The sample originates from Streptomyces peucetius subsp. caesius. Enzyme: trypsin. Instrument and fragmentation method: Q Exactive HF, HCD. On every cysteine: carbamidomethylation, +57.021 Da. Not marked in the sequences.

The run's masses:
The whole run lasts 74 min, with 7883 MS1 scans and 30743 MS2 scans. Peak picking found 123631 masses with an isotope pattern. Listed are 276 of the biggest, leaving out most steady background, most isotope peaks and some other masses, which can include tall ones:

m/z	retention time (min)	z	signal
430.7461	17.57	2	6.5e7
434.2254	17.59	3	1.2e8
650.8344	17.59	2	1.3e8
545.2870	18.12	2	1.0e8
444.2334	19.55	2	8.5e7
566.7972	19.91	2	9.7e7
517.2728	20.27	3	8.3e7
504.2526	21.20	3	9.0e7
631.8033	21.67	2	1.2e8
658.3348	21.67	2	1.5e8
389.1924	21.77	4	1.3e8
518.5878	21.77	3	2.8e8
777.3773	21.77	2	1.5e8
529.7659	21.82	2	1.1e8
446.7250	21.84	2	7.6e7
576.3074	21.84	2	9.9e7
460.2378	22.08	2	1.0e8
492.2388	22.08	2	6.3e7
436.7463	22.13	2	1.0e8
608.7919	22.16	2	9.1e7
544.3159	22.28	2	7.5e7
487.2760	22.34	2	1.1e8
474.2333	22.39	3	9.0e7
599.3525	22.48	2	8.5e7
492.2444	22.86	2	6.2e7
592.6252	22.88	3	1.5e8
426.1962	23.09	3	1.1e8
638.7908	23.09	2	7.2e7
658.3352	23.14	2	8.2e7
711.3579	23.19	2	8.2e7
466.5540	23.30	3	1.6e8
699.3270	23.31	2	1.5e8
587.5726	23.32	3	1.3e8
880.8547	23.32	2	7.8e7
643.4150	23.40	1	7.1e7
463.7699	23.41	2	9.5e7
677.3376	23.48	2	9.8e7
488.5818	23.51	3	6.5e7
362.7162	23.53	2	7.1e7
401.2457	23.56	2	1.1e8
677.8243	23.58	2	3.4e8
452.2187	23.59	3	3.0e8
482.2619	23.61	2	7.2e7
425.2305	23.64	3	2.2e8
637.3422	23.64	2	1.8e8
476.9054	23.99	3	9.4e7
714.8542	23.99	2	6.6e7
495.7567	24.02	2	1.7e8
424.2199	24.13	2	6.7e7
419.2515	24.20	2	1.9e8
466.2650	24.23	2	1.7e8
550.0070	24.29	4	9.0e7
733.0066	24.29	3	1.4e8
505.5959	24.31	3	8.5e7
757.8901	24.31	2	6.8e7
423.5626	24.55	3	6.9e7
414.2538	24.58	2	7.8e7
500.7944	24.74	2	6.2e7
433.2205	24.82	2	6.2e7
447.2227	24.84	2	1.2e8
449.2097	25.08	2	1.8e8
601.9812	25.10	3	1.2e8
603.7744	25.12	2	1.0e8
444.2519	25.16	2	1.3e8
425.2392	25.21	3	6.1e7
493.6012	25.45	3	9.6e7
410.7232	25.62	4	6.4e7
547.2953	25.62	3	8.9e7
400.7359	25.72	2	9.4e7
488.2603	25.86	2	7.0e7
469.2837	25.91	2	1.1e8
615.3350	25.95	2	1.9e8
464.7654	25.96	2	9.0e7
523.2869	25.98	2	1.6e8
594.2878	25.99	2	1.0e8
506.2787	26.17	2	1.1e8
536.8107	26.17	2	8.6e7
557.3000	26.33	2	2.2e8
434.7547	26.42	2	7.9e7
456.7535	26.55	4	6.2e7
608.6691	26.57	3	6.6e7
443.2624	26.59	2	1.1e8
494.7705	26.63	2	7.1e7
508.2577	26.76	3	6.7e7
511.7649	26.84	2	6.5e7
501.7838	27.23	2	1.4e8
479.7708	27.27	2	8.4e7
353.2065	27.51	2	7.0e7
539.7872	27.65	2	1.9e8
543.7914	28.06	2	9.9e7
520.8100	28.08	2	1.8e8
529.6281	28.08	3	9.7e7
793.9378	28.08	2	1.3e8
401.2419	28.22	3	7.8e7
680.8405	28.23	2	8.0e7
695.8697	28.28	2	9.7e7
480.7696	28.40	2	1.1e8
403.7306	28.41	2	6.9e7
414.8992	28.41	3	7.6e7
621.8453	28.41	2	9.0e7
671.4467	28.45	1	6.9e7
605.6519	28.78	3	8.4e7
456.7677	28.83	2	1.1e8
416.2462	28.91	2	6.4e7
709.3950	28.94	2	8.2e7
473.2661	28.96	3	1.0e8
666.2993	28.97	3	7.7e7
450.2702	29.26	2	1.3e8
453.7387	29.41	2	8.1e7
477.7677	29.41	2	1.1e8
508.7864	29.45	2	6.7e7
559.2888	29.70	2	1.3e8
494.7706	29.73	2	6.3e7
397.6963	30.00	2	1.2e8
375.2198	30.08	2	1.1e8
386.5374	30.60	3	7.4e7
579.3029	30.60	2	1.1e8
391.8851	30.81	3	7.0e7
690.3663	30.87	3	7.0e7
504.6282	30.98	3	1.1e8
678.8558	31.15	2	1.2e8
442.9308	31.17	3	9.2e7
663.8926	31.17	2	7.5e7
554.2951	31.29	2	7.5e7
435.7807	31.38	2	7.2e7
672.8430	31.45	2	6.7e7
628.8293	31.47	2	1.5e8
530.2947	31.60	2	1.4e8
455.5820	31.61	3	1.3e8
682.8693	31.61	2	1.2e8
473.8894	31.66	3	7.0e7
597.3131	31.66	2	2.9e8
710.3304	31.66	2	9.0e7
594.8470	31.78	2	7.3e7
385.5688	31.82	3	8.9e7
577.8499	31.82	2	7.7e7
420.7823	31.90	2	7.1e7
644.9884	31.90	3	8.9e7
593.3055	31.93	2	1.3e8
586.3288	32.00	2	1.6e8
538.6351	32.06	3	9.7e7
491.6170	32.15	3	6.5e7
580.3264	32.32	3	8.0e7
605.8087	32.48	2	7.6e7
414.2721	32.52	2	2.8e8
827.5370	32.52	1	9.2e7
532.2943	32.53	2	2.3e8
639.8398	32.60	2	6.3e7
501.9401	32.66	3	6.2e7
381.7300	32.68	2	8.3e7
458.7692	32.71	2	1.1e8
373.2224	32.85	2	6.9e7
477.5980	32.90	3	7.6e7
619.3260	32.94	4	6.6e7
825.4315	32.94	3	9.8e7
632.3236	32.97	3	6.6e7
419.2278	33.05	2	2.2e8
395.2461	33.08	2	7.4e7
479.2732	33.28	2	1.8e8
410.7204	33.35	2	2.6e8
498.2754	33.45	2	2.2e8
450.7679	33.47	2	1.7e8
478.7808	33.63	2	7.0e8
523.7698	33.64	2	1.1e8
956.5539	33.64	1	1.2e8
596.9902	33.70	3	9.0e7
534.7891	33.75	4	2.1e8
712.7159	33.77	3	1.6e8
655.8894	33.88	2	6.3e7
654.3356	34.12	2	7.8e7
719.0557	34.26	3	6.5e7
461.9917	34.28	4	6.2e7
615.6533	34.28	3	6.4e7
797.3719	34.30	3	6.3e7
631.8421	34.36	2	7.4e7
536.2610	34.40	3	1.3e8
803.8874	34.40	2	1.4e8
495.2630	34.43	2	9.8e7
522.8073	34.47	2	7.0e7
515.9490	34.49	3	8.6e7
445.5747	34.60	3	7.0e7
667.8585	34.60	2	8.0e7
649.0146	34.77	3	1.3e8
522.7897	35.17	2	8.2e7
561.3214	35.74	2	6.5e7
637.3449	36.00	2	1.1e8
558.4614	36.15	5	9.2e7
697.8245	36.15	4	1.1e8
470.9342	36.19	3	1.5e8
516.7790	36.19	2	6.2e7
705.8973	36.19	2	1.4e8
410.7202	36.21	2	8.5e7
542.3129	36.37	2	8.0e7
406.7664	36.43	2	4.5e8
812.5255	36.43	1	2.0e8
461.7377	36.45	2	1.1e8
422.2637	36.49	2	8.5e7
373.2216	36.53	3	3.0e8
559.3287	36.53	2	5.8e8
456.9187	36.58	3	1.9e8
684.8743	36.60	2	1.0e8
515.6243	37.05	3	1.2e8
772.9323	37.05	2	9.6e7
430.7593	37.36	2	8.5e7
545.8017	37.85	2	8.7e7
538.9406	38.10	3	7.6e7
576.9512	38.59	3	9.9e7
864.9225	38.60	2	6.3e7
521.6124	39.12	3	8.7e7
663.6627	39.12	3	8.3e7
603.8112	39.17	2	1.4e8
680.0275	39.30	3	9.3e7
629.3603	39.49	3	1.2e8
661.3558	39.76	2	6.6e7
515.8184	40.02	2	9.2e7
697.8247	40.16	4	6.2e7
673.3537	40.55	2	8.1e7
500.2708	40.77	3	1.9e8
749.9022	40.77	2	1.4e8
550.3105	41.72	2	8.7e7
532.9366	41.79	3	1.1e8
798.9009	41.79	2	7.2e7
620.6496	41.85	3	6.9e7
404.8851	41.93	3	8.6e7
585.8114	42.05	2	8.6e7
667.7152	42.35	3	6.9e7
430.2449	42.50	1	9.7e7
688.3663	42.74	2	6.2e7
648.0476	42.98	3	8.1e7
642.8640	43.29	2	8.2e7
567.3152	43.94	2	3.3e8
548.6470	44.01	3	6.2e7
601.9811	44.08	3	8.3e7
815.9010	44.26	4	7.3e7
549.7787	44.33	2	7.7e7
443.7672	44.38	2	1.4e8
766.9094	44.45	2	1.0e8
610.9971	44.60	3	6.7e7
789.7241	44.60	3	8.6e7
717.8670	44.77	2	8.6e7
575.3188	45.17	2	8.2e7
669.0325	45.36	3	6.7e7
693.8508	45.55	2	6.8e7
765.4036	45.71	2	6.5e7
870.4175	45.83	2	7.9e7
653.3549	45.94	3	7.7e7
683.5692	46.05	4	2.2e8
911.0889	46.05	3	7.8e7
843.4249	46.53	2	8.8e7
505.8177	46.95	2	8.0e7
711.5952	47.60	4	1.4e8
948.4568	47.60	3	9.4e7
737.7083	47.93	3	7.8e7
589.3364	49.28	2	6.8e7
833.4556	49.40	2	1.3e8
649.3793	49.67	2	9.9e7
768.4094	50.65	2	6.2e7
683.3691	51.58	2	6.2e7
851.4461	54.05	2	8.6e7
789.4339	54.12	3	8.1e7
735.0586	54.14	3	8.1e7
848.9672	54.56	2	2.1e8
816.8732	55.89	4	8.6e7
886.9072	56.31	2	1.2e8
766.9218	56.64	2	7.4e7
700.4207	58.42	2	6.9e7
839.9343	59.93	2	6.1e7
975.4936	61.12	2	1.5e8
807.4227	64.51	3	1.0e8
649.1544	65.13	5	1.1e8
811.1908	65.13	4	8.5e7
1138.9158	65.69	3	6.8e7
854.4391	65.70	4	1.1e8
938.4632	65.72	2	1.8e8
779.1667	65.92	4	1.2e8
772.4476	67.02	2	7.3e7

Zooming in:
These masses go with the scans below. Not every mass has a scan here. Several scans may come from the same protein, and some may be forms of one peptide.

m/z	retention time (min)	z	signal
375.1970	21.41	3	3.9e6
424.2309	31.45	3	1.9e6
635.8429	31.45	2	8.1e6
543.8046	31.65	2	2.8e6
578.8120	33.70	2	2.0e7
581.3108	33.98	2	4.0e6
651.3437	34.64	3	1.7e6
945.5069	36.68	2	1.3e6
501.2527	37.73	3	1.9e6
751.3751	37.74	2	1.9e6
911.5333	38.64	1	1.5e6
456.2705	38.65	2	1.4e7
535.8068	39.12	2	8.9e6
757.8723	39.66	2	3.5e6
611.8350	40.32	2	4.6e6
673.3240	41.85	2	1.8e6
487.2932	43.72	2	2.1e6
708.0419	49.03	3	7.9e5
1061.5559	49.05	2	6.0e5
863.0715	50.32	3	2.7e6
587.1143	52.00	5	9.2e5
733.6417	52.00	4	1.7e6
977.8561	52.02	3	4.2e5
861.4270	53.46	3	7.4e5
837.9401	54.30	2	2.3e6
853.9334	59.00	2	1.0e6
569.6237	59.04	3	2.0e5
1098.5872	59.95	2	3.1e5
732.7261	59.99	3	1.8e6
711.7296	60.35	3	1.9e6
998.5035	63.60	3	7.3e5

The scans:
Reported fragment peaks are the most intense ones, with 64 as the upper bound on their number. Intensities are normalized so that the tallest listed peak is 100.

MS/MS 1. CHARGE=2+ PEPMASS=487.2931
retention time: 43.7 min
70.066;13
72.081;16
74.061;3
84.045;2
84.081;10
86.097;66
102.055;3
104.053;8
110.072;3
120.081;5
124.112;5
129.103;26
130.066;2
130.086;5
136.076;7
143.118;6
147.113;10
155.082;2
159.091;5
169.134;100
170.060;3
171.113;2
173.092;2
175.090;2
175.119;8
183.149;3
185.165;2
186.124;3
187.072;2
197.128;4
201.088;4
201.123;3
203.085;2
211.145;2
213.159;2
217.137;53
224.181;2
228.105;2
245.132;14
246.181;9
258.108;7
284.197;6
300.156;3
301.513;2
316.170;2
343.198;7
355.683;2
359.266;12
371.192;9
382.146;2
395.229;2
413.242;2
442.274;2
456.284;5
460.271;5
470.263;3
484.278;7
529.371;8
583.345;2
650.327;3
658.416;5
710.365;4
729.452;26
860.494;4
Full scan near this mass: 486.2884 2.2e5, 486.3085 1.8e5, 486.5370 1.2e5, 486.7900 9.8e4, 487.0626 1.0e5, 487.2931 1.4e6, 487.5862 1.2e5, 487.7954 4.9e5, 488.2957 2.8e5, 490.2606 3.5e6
Candidates, best first:
1. LMAEGILVK	99%
Peaks accounted for:
147.113: y1
246.181: y2
359.266: y3
529.371: y5
658.416: y6
729.452: y7
860.494: y8
245.132: b2
316.170: b3
129.103: y1-H2O
130.086: y1-NH3
217.137: a2
143.118: internal-GI-CO
171.113: internal-GI
173.092: internal-AE-CO
175.090: internal-MA-CO
185.165: internal-LV-CO
187.072: internal-EG
201.088: internal-AE
203.085: internal-MA
213.159: internal-LV
258.108: internal-AEG
284.197: internal-GIL
300.156: internal-EGI
371.192: internal-AEGI
413.242: internal-EGIL
72.081: imm V
84.045: imm E-H2O
84.081: imm K-NH3
86.097: imm L/I
102.055: imm E
104.053: imm M

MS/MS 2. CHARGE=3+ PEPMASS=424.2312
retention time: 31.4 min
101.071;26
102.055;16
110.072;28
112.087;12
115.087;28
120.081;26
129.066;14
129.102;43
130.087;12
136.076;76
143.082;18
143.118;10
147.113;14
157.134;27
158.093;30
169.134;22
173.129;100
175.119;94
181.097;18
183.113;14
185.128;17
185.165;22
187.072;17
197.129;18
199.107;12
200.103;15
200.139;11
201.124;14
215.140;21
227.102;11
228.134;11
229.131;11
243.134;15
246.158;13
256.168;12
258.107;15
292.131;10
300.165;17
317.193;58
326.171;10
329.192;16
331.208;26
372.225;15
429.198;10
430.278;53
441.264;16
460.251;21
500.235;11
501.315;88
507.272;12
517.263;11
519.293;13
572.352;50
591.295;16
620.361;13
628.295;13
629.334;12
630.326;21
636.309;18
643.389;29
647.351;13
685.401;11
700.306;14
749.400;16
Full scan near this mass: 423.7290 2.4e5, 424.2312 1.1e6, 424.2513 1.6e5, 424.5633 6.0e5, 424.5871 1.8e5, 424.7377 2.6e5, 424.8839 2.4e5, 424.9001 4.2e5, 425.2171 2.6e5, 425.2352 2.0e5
Candidates, best first:
1. IEGEAQAAAIAAR	99%
Peaks accounted for:
175.119: y1
246.158: y2
317.193: y3
430.278: y4
501.315: y5
572.352: y6
643.389: y7
243.134: b2
429.198: b4
500.235: b5
628.295: b6
158.093: y1-NH3
229.131: y2-NH3
300.165: y3-NH3
215.140: a2
256.168: internal-AAI
258.107: internal-GEA
101.071: imm Q
102.055: imm E
112.087: imm R-NH3

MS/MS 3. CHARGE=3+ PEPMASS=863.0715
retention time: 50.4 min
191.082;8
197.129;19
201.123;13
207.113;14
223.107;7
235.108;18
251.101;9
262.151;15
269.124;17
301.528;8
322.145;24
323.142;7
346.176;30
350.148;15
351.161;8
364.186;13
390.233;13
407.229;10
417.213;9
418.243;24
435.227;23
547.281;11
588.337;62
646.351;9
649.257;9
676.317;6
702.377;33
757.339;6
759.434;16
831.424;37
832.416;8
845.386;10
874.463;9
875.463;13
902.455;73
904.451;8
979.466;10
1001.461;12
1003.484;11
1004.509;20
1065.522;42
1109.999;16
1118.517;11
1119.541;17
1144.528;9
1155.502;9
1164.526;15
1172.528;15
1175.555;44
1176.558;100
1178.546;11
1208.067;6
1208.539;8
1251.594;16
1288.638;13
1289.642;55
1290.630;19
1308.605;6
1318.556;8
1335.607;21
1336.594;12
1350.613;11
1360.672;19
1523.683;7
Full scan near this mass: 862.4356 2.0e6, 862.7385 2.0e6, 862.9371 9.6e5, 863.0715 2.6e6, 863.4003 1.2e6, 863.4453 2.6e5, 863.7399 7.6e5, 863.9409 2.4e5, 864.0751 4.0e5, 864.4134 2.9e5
Candidates, best first:
1. GNPVFDDRN(deam)GVYWYAENPTGSVK at M+1	90%
Peaks accounted for:
390.233: y4
588.337: y6
702.377: y7
831.424: y8
902.455: y9
1065.522: y10
1251.594: y11
1109.999: y19^2
1208.067: y21^2
269.124: b3
1172.528: b11
1335.607: b12
351.161: b4-NH3
1155.502: b11-NH3
1318.556: b12-NH3

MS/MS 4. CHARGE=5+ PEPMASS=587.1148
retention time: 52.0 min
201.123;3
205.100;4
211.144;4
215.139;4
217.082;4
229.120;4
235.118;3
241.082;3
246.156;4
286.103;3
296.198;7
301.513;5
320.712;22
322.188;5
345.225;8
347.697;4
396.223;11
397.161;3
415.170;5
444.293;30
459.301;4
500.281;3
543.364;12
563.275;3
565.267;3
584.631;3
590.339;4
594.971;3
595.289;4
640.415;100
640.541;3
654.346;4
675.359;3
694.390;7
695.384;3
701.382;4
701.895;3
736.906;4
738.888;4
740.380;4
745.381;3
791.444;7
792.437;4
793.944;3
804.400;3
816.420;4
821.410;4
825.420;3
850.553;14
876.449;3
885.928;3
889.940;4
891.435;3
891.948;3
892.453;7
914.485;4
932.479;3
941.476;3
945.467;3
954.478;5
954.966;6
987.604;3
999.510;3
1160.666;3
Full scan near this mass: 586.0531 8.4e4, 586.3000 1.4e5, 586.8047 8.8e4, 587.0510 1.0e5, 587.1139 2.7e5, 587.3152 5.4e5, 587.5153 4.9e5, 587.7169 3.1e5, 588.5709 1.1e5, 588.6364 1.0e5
Candidates, best first:
1. SSEELIRAEETTLAHNYHPLPVVVAR	90%
Peaks accounted for:
246.156: y2
345.225: y3
444.293: y4
543.364: y5
640.415: y6
320.712: y6^2
850.553: y8
987.604: y9
701.382: y12^2
736.906: y13^2
891.435: b16^2
286.103: b3-H2O
825.420: b15-H2O^2
211.144: internal-PL
215.139: internal-TL
217.082: internal-SE
235.118: internal-HP
296.198: internal-PVV
322.188: internal-LAH
415.170: internal-HNY

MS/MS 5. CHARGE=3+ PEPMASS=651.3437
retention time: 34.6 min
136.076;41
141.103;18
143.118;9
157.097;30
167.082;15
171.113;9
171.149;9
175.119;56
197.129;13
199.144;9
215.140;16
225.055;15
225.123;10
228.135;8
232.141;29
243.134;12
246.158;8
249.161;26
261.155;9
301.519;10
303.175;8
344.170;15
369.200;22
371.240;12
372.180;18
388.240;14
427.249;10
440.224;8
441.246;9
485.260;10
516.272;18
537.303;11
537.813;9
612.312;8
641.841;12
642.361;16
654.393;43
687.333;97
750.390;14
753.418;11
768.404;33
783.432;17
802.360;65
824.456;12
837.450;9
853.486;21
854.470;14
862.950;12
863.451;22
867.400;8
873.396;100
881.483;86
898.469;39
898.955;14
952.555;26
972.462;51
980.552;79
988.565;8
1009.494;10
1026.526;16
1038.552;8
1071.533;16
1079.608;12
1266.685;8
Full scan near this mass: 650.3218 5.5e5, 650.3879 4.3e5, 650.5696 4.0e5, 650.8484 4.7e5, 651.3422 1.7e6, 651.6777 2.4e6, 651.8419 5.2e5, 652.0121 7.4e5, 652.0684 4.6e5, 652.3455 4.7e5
Candidates, best first:
1. GVAPDRATIVVADGNFHGR	99%
Peaks accounted for:
175.119: y1
232.141: y2
369.200: y3
516.272: y4
687.333: y6
344.170: y6^2
802.360: y7
873.396: y8
972.462: y9
1071.533: y10
862.950: y16^2
898.469: y17^2
157.097: b2
228.135: b3
768.404: b8
881.483: b9
441.246: b9^2
980.552: b10
750.390: b8-H2O
853.486: a9
952.555: a10
143.118: internal-VA-CO
171.113: internal-VA
171.149: internal-VV-CO
197.129: internal-TI-H2O
199.144: internal-VV
215.140: internal-TI
440.224: internal-APDR
863.451: y16^2 iso1

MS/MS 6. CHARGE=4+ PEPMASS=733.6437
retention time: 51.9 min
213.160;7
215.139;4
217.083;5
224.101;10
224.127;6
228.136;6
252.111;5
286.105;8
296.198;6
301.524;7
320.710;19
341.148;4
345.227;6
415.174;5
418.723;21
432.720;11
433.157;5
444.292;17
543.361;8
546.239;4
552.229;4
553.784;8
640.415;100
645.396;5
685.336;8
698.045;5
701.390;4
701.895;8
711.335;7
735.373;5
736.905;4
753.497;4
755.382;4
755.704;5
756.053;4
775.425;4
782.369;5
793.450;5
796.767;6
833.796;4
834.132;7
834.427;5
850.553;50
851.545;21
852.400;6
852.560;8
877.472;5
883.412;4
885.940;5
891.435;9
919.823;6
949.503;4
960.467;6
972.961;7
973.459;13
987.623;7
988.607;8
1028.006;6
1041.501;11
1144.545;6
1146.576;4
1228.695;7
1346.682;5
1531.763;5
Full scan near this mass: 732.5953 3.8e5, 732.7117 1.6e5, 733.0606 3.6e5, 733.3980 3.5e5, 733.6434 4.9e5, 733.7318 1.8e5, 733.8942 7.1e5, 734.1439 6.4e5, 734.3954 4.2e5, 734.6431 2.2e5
Same neutral mass as scan 4, in a different charge state and at about the same time. Shared peaks include scan 4's y4, y5, y6, y6^2, y8, y9, y12^2 and y13^2.
Candidates, best first:
1. SSEELIRAEETTLAHNYHPLPVVVAR	99%
Peaks accounted for:
345.227: y3
444.292: y4
543.361: y5
640.415: y6
320.710: y6^2
753.497: y7
850.553: y8
987.623: y9
701.390: y12^2
736.905: y13^2
793.450: y14^2
833.796: y22^3
433.157: b4
546.239: b5
1144.545: b10
834.427: b15^2
891.435: b16^2
972.961: b17^2
1041.501: b18^2
1146.576: b20^2
919.823: b25^3
286.105: b3-H2O
215.139: internal-TL
217.083: internal-SE
252.111: internal-HN
296.198: internal-PVV
415.174: internal-HNY
552.229: internal-HNYH
834.132: y22^3 iso1
973.459: b17^2 iso1

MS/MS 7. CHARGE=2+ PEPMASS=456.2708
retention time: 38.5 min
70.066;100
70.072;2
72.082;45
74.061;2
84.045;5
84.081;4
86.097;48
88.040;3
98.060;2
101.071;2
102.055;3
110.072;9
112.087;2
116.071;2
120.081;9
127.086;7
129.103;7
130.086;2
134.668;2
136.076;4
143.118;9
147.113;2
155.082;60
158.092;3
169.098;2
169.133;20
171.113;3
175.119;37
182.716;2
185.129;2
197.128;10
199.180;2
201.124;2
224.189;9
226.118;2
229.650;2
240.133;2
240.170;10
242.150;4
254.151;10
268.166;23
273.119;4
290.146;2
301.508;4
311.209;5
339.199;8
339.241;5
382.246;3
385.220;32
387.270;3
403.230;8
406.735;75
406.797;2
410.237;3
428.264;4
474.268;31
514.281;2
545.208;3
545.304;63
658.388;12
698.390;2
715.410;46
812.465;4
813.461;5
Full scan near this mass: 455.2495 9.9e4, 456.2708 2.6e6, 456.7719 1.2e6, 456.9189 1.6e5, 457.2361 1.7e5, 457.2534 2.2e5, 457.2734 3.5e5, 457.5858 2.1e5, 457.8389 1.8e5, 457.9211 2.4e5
Candidates, best first:
1. VPGIAALDR	99%
Peaks accounted for:
175.119: y1
290.146: y2
403.230: y3
474.268: y4
545.304: y5
658.388: y6
715.410: y7
812.465: y8
406.735: y8^2
197.128: b2
254.151: b3
158.092: y1-NH3
273.119: y2-NH3
385.220: y3-H2O
698.390: y7-NH3
169.133: a2
127.086: internal-PG-CO
143.118: internal-GI-CO
155.082: internal-PG
171.113: internal-GI
185.129: internal-IA
242.150: internal-GIA
268.166: internal-PGI
410.237: internal-PGIAA
70.066: imm P
72.082: imm V
86.097: imm L/I
88.040: imm D
112.087: imm R-NH3

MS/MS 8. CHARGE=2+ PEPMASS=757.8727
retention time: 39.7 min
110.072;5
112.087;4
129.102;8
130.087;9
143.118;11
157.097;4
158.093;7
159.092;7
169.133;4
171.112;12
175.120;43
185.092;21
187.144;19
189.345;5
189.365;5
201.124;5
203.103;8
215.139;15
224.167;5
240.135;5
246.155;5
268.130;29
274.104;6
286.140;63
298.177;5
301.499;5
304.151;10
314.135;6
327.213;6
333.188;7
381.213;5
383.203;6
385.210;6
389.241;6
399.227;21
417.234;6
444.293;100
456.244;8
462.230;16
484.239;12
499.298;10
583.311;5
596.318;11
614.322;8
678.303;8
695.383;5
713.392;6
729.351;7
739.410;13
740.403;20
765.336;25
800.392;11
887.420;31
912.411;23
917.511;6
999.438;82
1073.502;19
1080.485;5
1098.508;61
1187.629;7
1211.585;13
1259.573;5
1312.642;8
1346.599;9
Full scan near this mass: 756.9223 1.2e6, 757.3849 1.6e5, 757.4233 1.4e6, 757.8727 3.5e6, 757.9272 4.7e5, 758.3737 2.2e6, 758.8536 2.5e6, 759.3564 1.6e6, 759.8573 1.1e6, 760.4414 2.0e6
Candidates, best first:
1. TTTIVSFSTDESAR	99%
Peaks accounted for:
175.120: y1
246.155: y2
333.188: y3
462.230: y4
678.303: y6
765.336: y7
912.411: y8
999.438: y9
1098.508: y10
1211.585: y11
1312.642: y12
203.103: b2
304.151: b3
417.234: b4
158.093: y1-NH3
1080.485: y10-H2O
185.092: b2-H2O
286.140: b3-H2O
399.227: b4-H2O
389.241: a4
187.144: internal-TI-CO
215.139: internal-TI
112.087: imm R-NH3
Apparently also in the isolation window: VASGEWSADDNPLR [z=2] - b2 171.112, y4 499.298, y5 614.322, y6 729.351, y7 800.392, y8 887.420, y9 1073.502, y12 1346.599

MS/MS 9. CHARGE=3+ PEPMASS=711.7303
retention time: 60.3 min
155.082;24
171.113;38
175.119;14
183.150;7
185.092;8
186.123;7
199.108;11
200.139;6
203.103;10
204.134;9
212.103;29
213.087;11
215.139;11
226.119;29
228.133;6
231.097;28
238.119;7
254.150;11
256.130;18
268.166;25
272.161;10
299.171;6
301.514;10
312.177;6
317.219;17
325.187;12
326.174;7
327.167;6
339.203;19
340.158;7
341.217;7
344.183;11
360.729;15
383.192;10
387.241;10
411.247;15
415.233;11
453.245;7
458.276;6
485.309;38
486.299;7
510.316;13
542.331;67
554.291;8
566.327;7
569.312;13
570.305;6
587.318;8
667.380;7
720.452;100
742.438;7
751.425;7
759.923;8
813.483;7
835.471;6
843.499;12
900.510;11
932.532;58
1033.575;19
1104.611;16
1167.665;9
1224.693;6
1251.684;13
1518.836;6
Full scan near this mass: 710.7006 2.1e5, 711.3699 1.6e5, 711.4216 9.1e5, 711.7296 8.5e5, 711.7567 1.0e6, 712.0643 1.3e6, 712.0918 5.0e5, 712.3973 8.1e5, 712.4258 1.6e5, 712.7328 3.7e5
Candidates, best first:
1. AVTELTPGLFATPDPLVVHR	99%
Peaks accounted for:
175.119: y1
312.177: y2
411.247: y3
510.316: y4
720.452: y6
360.729: y6^2
835.471: y7
932.532: y8
1033.575: y9
1104.611: y10
1251.684: y11
1518.836: y14
759.923: y14^2
171.113: b2
272.161: b3
254.150: b3-H2O
383.192: b4-H2O
238.119: internal-TPG-H2O
256.130: internal-TPG
268.166: internal-PGL
326.174: internal-DPL
344.183: internal-TEL
415.233: internal-PGLF
587.318: internal-PGLFAT

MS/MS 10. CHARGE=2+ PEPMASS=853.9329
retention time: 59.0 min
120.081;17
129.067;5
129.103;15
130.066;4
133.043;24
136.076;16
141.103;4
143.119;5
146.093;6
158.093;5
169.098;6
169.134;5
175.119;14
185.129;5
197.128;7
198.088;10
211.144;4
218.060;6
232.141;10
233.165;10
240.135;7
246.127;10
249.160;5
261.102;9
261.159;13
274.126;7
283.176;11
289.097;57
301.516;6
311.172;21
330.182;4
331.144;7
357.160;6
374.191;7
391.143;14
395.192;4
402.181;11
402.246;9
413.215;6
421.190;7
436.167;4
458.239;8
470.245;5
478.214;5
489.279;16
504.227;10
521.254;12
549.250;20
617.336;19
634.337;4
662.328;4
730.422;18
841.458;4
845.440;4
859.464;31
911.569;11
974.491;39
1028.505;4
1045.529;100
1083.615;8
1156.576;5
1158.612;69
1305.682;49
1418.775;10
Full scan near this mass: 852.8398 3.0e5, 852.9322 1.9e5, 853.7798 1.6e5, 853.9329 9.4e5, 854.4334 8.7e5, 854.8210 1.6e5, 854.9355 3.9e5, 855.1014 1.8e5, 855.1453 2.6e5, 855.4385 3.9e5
Candidates, best first:
1. AGCLFIADEIQSGLGR	99%
Peaks accounted for:
175.119: y1
232.141: y2
402.246: y4
489.279: y5
617.336: y6
730.422: y7
859.464: y8
974.491: y9
1045.529: y10
1158.612: y11
1305.682: y12
1418.775: y13
129.067: b2
289.097: b3
402.181: b4
549.250: b5
662.328: b6
158.093: y1-NH3
841.458: y8-H2O
1028.505: y10-NH3
261.102: a3
521.254: a5
634.337: a6
185.129: internal-IA
218.060: internal-GC
233.165: internal-LF-CO
261.159: internal-LF
331.144: internal-GCL
421.190: internal-CLF
478.214: internal-GCLF
120.081: imm F
133.043: imm C(cam)

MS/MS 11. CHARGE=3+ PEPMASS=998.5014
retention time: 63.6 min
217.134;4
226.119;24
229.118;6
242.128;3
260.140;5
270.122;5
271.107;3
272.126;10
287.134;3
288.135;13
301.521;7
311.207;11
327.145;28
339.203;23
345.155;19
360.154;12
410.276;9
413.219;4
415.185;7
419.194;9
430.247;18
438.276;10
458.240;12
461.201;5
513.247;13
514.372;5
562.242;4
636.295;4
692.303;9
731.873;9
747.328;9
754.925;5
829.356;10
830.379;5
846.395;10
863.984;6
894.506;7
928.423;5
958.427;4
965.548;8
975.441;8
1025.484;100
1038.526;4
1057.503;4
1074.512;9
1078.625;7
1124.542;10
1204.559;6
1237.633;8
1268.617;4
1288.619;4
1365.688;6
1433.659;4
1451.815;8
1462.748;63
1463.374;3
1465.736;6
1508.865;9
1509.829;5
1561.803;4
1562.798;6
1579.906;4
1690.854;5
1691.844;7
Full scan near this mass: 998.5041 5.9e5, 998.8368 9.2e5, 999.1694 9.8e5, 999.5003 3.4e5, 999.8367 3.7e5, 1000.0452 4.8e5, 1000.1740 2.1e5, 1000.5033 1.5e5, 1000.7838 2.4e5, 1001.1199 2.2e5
Candidates, best first:
1. WTGLPFDTTGQVEVPGALVPVHCEVER	99%
Peaks accounted for:
692.303: y5
829.356: y6
415.185: y6^2
928.423: y7
1025.484: y8
513.247: y8^2
1124.542: y9
1237.633: y10
1365.688: y12
1462.748: y13
731.873: y13^2
1561.803: y14
1690.854: y15
1038.526: y19^2
1268.617: y23^2
288.135: b2
345.155: b3
458.240: b4
1204.559: b11
287.134: y2-NH3
270.122: b2-H2O
327.145: b3-H2O
260.140: a2
430.247: a4
226.119: internal-PGA
229.118: internal-VE
339.203: internal-PGAL
360.154: internal-PFD
461.201: internal-PFDT
1562.798: y14 iso1
1691.844: y15 iso1

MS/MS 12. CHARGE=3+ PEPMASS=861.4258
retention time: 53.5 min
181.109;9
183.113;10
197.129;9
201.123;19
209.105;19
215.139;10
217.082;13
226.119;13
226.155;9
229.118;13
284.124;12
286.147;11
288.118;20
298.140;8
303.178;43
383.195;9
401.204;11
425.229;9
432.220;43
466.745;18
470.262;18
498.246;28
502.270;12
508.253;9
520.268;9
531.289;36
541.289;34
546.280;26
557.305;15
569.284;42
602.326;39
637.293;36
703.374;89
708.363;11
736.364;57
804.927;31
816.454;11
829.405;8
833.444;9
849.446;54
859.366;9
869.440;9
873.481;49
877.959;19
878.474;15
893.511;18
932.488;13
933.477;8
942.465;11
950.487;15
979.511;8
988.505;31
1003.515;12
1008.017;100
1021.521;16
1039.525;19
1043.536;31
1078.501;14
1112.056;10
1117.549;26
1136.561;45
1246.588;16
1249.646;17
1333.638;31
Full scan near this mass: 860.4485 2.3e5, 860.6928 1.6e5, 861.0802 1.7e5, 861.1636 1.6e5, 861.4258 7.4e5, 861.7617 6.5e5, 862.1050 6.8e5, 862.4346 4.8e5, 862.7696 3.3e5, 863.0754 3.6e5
Candidates, best first:
1. HGIEAEVLTADLSEEDGITAVEQR	99%
Peaks accounted for:
303.178: y2
432.220: y3
531.289: y4
602.326: y5
703.374: y6
816.454: y7
873.481: y8
988.505: y9
1117.549: y10
1246.588: y11
1333.638: y12
508.253: b5
637.293: b6
736.364: b7
849.446: b8
425.229: b8^2
950.487: b9
1021.521: b10
1136.561: b11
1249.646: b12
286.147: y2-NH3
932.488: b9-H2O
466.745: b9-H2O^2
1003.515: b10-H2O
502.270: b10-H2O^2
708.363: a7
183.113: internal-LS-H2O
197.129: internal-LT-H2O
201.123: internal-LS
215.139: internal-LT
217.082: internal-SE
229.118: internal-EV
288.118: internal-TAD
401.204: internal-LTAD

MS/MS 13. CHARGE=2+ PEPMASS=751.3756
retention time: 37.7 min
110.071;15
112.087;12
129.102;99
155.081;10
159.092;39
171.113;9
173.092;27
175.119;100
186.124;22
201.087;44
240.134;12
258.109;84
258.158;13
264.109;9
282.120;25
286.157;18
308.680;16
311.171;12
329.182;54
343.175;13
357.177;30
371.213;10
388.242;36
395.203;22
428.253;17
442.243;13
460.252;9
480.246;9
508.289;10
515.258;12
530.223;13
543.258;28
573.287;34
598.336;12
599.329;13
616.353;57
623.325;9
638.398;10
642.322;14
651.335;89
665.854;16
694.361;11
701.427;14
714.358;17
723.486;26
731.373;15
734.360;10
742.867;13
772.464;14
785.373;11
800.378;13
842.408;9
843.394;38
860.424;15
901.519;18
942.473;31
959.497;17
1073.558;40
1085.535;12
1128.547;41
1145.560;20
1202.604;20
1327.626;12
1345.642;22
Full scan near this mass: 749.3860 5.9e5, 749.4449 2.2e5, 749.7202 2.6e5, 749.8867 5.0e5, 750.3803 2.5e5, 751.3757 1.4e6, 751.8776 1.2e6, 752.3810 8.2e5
Candidates, best first:
1. AEGVWVEDVEGRR	99%
Peaks accounted for:
175.119: y1
388.242: y3
616.353: y5
731.373: y6
860.424: y7
959.497: y8
480.246: y8^2
1145.560: y9
573.287: y9^2
651.335: y11^2
201.087: b2
258.109: b3
357.177: b4
543.258: b5
642.322: b6
1327.626: b12
371.213: y3-NH3
598.336: y5-H2O
599.329: y5-NH3
714.358: y6-NH3
842.408: y7-H2O
843.394: y7-NH3
942.473: y8-NH3
1128.547: y9-NH3
173.092: a2
329.182: a4
515.258: a5
742.867: precursor-NH3^2
258.158: internal-VW-CO
286.157: internal-VW
343.175: internal-GVW
442.243: internal-GVWV
530.223: internal-WVED
112.087: imm R-NH3
159.092: imm W

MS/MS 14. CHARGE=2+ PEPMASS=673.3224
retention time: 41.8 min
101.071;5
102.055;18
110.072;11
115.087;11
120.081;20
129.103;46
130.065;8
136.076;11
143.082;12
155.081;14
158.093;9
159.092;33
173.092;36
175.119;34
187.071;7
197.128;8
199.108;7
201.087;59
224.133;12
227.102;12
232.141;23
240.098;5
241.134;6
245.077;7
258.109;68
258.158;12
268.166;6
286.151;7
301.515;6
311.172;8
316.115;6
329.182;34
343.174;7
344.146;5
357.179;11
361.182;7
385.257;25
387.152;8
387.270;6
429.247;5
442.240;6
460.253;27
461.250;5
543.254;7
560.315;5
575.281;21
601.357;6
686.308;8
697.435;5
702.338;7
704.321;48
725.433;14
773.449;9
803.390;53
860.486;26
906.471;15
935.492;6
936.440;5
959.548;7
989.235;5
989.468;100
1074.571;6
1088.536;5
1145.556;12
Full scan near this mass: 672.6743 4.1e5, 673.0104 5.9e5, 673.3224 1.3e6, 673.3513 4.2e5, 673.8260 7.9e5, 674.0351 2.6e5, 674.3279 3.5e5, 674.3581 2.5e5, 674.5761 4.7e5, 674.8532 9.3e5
Against scan 13, the neutral mass is about 156.11 Da lighter. Recurring here: scan 13's b2, b3, b4, b5 and y1. Moved by the same mass: that scan's y3 to 232.141 (y2 here), y5 to 460.253 (y4 here), y6 to 575.281 (y5 here), y7 to 704.321 (y6 here), y8 to 803.390 (y7 here).
Candidates, best first:
1. AEGVWVEDVEGR	99%
Peaks accounted for:
175.119: y1
232.141: y2
361.182: y3
460.253: y4
575.281: y5
704.321: y6
803.390: y7
989.468: y8
1088.536: y9
1145.556: y10
201.087: b2
258.109: b3
357.179: b4
543.254: b5
158.093: y1-NH3
343.174: y3-H2O
442.240: y4-H2O
686.308: y6-H2O
240.098: b3-H2O
173.092: a2
329.182: a4
187.071: internal-EG
245.077: internal-ED
344.146: internal-VED
102.055: imm E
159.092: imm W

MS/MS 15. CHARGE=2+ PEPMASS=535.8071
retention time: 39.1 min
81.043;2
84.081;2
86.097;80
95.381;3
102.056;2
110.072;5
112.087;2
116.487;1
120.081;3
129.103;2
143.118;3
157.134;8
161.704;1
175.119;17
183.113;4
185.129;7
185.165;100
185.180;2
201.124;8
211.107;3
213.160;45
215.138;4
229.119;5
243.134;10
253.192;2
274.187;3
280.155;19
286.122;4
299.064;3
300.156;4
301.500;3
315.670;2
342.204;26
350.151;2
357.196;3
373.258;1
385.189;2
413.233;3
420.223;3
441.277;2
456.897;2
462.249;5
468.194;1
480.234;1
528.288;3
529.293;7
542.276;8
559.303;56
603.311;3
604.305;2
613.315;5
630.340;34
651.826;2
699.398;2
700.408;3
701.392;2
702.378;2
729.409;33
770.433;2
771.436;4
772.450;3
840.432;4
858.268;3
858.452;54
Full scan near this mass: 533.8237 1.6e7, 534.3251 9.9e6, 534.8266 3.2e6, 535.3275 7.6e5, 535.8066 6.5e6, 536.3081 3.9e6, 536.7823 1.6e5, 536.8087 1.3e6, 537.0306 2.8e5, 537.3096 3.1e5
Candidates, best first:
1. VIEVAPGMVR	99%
Peaks accounted for:
175.119: y1
274.187: y2
462.249: y4
559.303: y5
280.155: y5^2
630.340: y6
315.670: y6^2
729.409: y7
858.452: y8
213.160: b2
342.204: b3
542.276: y5-NH3
613.315: y6-NH3
185.165: a2
201.124: internal-EV-CO
211.107: internal-EV-H2O
215.138: internal-IE-CO
229.119: internal-EV
243.134: internal-IE
286.122: internal-PGM
300.156: internal-EVA
385.189: internal-PGMV
86.097: imm L/I
102.056: imm E
112.087: imm R-NH3

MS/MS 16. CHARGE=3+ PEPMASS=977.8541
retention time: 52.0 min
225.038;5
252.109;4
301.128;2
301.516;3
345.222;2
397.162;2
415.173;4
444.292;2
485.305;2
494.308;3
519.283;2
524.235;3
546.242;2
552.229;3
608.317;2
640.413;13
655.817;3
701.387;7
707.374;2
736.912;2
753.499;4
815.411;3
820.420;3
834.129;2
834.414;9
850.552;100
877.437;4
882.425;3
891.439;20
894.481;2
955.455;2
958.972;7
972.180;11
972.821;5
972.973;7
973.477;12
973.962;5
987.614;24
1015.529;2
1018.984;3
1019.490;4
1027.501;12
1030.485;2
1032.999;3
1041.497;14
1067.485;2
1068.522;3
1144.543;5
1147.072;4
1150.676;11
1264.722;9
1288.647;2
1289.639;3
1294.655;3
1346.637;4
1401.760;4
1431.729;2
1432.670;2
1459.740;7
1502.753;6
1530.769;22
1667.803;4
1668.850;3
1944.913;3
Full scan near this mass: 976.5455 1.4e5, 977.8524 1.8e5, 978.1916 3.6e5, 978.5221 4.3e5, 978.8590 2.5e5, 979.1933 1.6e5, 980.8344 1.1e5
The same neutral mass as scan 4, at another charge and at about the same time. The peaks in common include scan 4's b16^2, y3, y4, y6, y8, y9, y12^2 and y13^2.
Candidates, best first:
1. SSEELIRAEETTLAHNYHPLPVVVAR	99%
Peaks accounted for:
345.222: y3
444.292: y4
640.413: y6
753.499: y7
850.552: y8
987.614: y9
494.308: y9^2
1150.676: y10
1264.722: y11
1401.760: y12
701.387: y12^2
736.912: y13^2
546.242: b5
815.411: b7
1144.543: b10
1346.637: b12
1459.740: b13
1530.769: b14
1667.803: b15
834.414: b15^2
891.439: b16^2
1944.913: b17
972.973: b17^2
1041.497: b18^2
882.425: b16-H2O^2
1032.999: b18-NH3^2
1431.729: a13
972.180: precursor-NH3^3
252.109: internal-HN
301.128: internal-YH
415.173: internal-HNY
552.229: internal-HNYH
973.477: b17^2 iso1

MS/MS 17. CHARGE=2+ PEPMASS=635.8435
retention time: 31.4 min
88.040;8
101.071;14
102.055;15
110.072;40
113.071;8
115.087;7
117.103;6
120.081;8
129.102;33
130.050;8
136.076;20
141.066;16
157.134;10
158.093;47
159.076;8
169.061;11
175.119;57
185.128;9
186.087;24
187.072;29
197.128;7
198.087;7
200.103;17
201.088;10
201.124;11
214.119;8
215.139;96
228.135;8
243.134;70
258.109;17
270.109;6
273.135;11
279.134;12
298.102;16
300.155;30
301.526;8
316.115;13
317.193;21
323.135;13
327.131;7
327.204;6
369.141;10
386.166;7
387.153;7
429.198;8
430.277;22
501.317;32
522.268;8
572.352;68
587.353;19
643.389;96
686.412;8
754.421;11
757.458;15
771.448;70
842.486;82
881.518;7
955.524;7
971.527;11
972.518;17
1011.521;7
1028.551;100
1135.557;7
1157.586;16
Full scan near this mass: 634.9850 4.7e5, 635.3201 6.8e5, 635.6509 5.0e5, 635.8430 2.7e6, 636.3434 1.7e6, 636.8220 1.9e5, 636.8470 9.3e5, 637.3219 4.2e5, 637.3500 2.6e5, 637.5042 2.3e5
The same neutral mass as scan 2, at another charge and at about the same time. Shared peaks include that scan's b2, b4, y1, y3, y4, y5, y6 and y7.
Candidates, best first:
1. IEGEAQAAAIAAR	99%
Peaks accounted for:
175.119: y1
317.193: y3
430.277: y4
501.317: y5
572.352: y6
643.389: y7
771.448: y8
842.486: y9
971.527: y10
1028.551: y11
1157.586: y12
243.134: b2
300.155: b3
429.198: b4
158.093: y1-NH3
754.421: y8-NH3
1011.521: y11-NH3
215.139: a2
157.134: internal-AI-CO
159.076: internal-EG-CO
169.061: internal-EG-H2O
185.128: internal-AI
187.072: internal-EG
200.103: internal-AQ
201.088: internal-EA
214.119: internal-AAA
258.109: internal-GEA
298.102: internal-EGE-H2O
316.115: internal-EGE
327.204: internal-AAAI
386.166: internal-GEAQ
387.153: internal-EGEA
101.071: imm Q
102.055: imm E

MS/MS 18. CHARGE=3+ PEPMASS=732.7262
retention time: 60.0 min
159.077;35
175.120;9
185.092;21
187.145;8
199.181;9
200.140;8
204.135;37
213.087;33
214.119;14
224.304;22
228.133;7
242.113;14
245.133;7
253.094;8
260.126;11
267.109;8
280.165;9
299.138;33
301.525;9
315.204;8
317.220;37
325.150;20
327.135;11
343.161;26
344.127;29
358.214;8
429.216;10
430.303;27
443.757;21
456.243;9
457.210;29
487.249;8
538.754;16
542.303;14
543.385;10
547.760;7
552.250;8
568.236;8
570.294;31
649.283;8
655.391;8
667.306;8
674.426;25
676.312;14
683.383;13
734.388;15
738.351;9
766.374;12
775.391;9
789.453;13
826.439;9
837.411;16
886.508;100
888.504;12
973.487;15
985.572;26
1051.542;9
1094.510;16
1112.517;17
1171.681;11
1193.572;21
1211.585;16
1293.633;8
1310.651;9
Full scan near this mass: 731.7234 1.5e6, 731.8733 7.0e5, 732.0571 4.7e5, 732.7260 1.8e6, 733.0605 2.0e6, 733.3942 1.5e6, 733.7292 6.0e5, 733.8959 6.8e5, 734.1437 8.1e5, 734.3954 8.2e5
Candidates, best first:
1. TGTTLAVDHESVVPDMLLLGK	99%
Peaks accounted for:
204.135: y2
317.220: y3
430.303: y4
543.385: y5
674.426: y6
789.453: y7
886.508: y8
443.757: y8^2
985.572: y9
1171.681: y11
826.439: y15^2
159.077: b2
260.126: b3
1112.517: b11
1211.585: b12
1310.651: b13
242.113: b3-H2O
343.161: b4-H2O
456.243: b5-H2O
1094.510: b11-H2O
547.760: b11-H2O^2
1193.572: b12-H2O
185.092: internal-PD-CO
213.087: internal-PD
245.133: internal-ML
253.094: internal-DH
267.109: internal-HE
344.127: internal-PDM
358.214: internal-MLL
457.210: internal-PDML
570.294: internal-PDMLL
683.383: internal-PDMLLL

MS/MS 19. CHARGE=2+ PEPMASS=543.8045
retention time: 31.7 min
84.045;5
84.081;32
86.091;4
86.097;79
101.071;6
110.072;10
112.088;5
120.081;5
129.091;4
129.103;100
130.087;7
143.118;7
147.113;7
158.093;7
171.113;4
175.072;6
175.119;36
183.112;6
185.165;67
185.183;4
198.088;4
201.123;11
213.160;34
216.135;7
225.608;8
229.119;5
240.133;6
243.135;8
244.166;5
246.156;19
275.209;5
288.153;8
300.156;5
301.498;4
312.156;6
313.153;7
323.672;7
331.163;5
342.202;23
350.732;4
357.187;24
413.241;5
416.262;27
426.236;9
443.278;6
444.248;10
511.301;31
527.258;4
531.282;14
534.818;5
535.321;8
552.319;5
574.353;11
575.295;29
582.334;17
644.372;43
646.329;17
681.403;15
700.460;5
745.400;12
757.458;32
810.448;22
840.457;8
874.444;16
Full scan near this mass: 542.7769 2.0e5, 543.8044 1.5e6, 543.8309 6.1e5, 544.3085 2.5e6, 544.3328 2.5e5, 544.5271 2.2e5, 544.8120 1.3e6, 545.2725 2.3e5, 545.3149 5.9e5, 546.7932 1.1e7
Compared with scan 15, this peptide measures about 15.99 Da heavier. Shared peaks include that scan's b2, b3 and y1. Shifted by that mass, divided by the ion's charge: scan 15's y5 to 575.295, y5^2 to 288.153, y6 to 646.329, y6^2 to 323.672, y7 to 745.400.
Candidates, best first:
1. VIEVAPGM(ox)VR	95%
Peaks accounted for:
175.119: y1
575.295: y5
288.153: y5^2
646.329: y6
323.672: y6^2
745.400: y7
874.444: y8
213.160: b2
342.202: b3
158.093: y1-NH3
511.301: y5-CH4SO
582.334: y6-CH4SO
681.403: y7-CH4SO
810.448: y8-CH4SO
185.165: a2
300.156: internal-EVA
413.241: internal-IEVA
84.045: imm E-H2O
86.097: imm L/I
112.088: imm R-NH3

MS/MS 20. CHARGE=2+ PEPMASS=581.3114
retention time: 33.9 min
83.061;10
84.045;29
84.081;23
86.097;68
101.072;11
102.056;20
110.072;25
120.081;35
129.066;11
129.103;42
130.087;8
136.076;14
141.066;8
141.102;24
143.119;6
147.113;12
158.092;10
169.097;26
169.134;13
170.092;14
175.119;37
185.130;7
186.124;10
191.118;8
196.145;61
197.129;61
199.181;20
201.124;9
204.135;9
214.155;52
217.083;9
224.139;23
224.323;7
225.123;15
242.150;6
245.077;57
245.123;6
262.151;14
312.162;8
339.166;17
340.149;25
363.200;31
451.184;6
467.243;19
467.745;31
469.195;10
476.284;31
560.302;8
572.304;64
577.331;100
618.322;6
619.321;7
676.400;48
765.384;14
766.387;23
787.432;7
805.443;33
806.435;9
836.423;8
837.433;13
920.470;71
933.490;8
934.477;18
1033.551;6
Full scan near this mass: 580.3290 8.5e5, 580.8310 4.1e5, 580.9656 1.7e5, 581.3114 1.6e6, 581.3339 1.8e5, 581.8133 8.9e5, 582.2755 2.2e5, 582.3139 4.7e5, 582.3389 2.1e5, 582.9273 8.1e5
Candidates, best first:
1. QLDEVTLTSR	99%
Peaks accounted for:
175.119: y1
262.151: y2
363.200: y3
476.284: y4
577.331: y5
676.400: y6
805.443: y7
920.470: y8
1033.551: y9
242.150: b2
158.092: y1-NH3
245.123: y2-NH3
560.302: y5-NH3
787.432: y7-H2O
224.139: b2-H2O
225.123: b2-NH3
339.166: b3-H2O
340.149: b3-NH3
469.195: b4-NH3
101.072: a1
214.155: a2
572.304: precursor-H2O^2
201.124: internal-VT
217.083: internal-DE-CO
245.077: internal-DE
84.045: imm E-H2O
86.097: imm L/I
102.056: imm E

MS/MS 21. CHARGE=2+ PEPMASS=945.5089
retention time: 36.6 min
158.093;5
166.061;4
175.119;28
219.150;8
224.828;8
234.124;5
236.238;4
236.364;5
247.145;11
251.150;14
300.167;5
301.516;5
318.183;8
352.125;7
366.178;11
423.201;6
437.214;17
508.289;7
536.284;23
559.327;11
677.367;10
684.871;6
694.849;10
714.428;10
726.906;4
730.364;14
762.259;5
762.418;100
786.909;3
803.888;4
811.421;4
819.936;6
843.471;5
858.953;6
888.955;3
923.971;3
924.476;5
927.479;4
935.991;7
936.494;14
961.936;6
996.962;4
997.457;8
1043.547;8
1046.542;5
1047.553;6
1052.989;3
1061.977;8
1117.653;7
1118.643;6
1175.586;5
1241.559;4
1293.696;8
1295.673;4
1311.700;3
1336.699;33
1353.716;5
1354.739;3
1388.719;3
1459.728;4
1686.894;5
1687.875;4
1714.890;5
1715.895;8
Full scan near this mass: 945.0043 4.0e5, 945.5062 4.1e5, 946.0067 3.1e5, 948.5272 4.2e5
Candidates, best first: unknown
Some peaks fit a peptide that may have been co-isolated: LHDAVPGRAEEAAAAIAAR [z=2] - y1 175.119, b2 251.150, b3 366.178, b4 437.214, b5 536.284, y8 714.428, y9 843.471, y11 1043.547, b10 1046.542, b11 1175.586, y14 1353.716, b15 1459.728, b18 1714.890

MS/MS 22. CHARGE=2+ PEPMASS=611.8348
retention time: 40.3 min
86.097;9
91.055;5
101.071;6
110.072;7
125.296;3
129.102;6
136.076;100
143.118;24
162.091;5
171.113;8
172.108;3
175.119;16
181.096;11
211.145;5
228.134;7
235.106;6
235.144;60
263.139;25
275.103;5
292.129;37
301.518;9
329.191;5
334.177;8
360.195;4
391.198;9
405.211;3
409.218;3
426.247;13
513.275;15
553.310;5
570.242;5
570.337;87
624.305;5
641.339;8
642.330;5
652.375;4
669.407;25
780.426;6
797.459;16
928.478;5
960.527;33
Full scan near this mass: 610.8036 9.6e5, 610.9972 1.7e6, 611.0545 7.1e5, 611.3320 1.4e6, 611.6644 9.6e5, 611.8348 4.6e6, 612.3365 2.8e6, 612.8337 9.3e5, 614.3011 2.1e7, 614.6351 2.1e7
Candidates, best first:
1. YVYQVPLANR	99%
Peaks accounted for:
175.119: y1
360.195: y3
570.337: y5
669.407: y6
797.459: y7
960.527: y8
263.139: b2
553.310: y5-NH3
652.375: y6-NH3
780.426: y7-NH3
235.144: a2
211.145: internal-PL
228.134: internal-QV
292.129: internal-YQ
391.198: internal-VYQ
86.097: imm L/I
101.071: imm Q
136.076: imm Y

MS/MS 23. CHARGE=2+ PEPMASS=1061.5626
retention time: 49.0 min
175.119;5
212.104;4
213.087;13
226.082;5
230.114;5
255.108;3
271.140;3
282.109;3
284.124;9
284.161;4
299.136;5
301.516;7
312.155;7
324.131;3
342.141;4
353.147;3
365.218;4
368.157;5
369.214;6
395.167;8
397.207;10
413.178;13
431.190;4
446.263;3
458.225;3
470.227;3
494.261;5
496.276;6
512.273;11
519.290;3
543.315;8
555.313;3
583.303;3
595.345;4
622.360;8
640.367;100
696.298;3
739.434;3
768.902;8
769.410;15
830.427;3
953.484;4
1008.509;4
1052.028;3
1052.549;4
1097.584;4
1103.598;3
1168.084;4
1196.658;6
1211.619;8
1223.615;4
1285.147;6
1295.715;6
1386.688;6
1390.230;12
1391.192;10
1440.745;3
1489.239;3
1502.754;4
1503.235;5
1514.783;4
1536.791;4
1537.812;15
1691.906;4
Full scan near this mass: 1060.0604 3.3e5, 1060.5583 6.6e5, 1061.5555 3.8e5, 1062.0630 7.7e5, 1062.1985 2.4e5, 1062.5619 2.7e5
Candidates, best first:
1. SGGGTAPDAIVVDTAAVPPGIEK	90%
Peaks accounted for:
446.263: y4
543.315: y5
640.367: y6
739.434: y7
1097.584: y11
1196.658: y12
1295.715: y13
1691.906: y17
431.190: b6
622.360: y6-H2O
342.141: b5-H2O
413.178: b6-H2O
696.298: b9-H2O
1052.549: precursor-H2O^2
212.104: internal-GTA-H2O
230.114: internal-GTA
284.124: internal-APD
365.218: internal-AVPP
397.207: internal-PDAI
494.261: internal-PPGIE
496.276: internal-PDAIV
595.345: internal-PDAIVV

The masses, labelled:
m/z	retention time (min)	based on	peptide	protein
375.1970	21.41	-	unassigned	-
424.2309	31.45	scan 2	IEGEAQAAAIAAR	-
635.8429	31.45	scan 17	IEGEAQAAAIAAR	-
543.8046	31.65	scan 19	VIEVAPGM(ox)VR	-
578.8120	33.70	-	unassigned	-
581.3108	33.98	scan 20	QLDEVTLTSR	rocD
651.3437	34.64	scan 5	GVAPDRATIVVADGNFHGR	rocD
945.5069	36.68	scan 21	unassigned	-
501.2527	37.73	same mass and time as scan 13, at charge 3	AEGVWVEDVEGRR	rocD
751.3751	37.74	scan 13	AEGVWVEDVEGRR	rocD
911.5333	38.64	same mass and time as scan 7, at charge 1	VPGIAALDR	-
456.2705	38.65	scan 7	VPGIAALDR	-
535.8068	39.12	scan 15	VIEVAPGMVR	-
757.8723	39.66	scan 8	TTTIVSFSTDESAR	rocD
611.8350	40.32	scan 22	YVYQVPLANR	-
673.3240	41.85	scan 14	AEGVWVEDVEGR	rocD
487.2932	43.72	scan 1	LMAEGILVK	rocD
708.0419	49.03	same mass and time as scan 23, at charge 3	SGGGTAPDAIVVDTAAVPPGIEK	-
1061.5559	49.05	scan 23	SGGGTAPDAIVVDTAAVPPGIEK	-
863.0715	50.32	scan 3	GNPVFDDRN(deam)GVYWYAENPTGSVK at M+1	-
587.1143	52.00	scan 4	SSEELIRAEETTLAHNYHPLPVVVAR	rocD
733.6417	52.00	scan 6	SSEELIRAEETTLAHNYHPLPVVVAR	rocD
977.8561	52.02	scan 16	SSEELIRAEETTLAHNYHPLPVVVAR	rocD
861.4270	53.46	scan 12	HGIEAEVLTADLSEEDGITAVEQR	-
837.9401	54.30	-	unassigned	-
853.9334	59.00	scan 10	AGCLFIADEIQSGLGR	rocD
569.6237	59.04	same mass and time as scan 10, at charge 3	AGCLFIADEIQSGLGR	rocD
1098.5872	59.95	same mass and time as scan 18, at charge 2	TGTTLAVDHESVVPDMLLLGK	rocD
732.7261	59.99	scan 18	TGTTLAVDHESVVPDMLLLGK	rocD
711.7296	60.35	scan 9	AVTELTPGLFATPDPLVVHR	-
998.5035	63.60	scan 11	WTGLPFDTTGQVEVPGALVPVHCEVER	-

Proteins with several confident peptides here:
- Scans 1, 4, 5, 6, 8, 10, 13, 14, 16, 18 and 20: 9 peptides of ornithine aminotransferase (rocD, A0ABY6IER2). These scans cover residues 11-49, 76-85, 134-166, 227-263 and 367-375 of its 407 residues.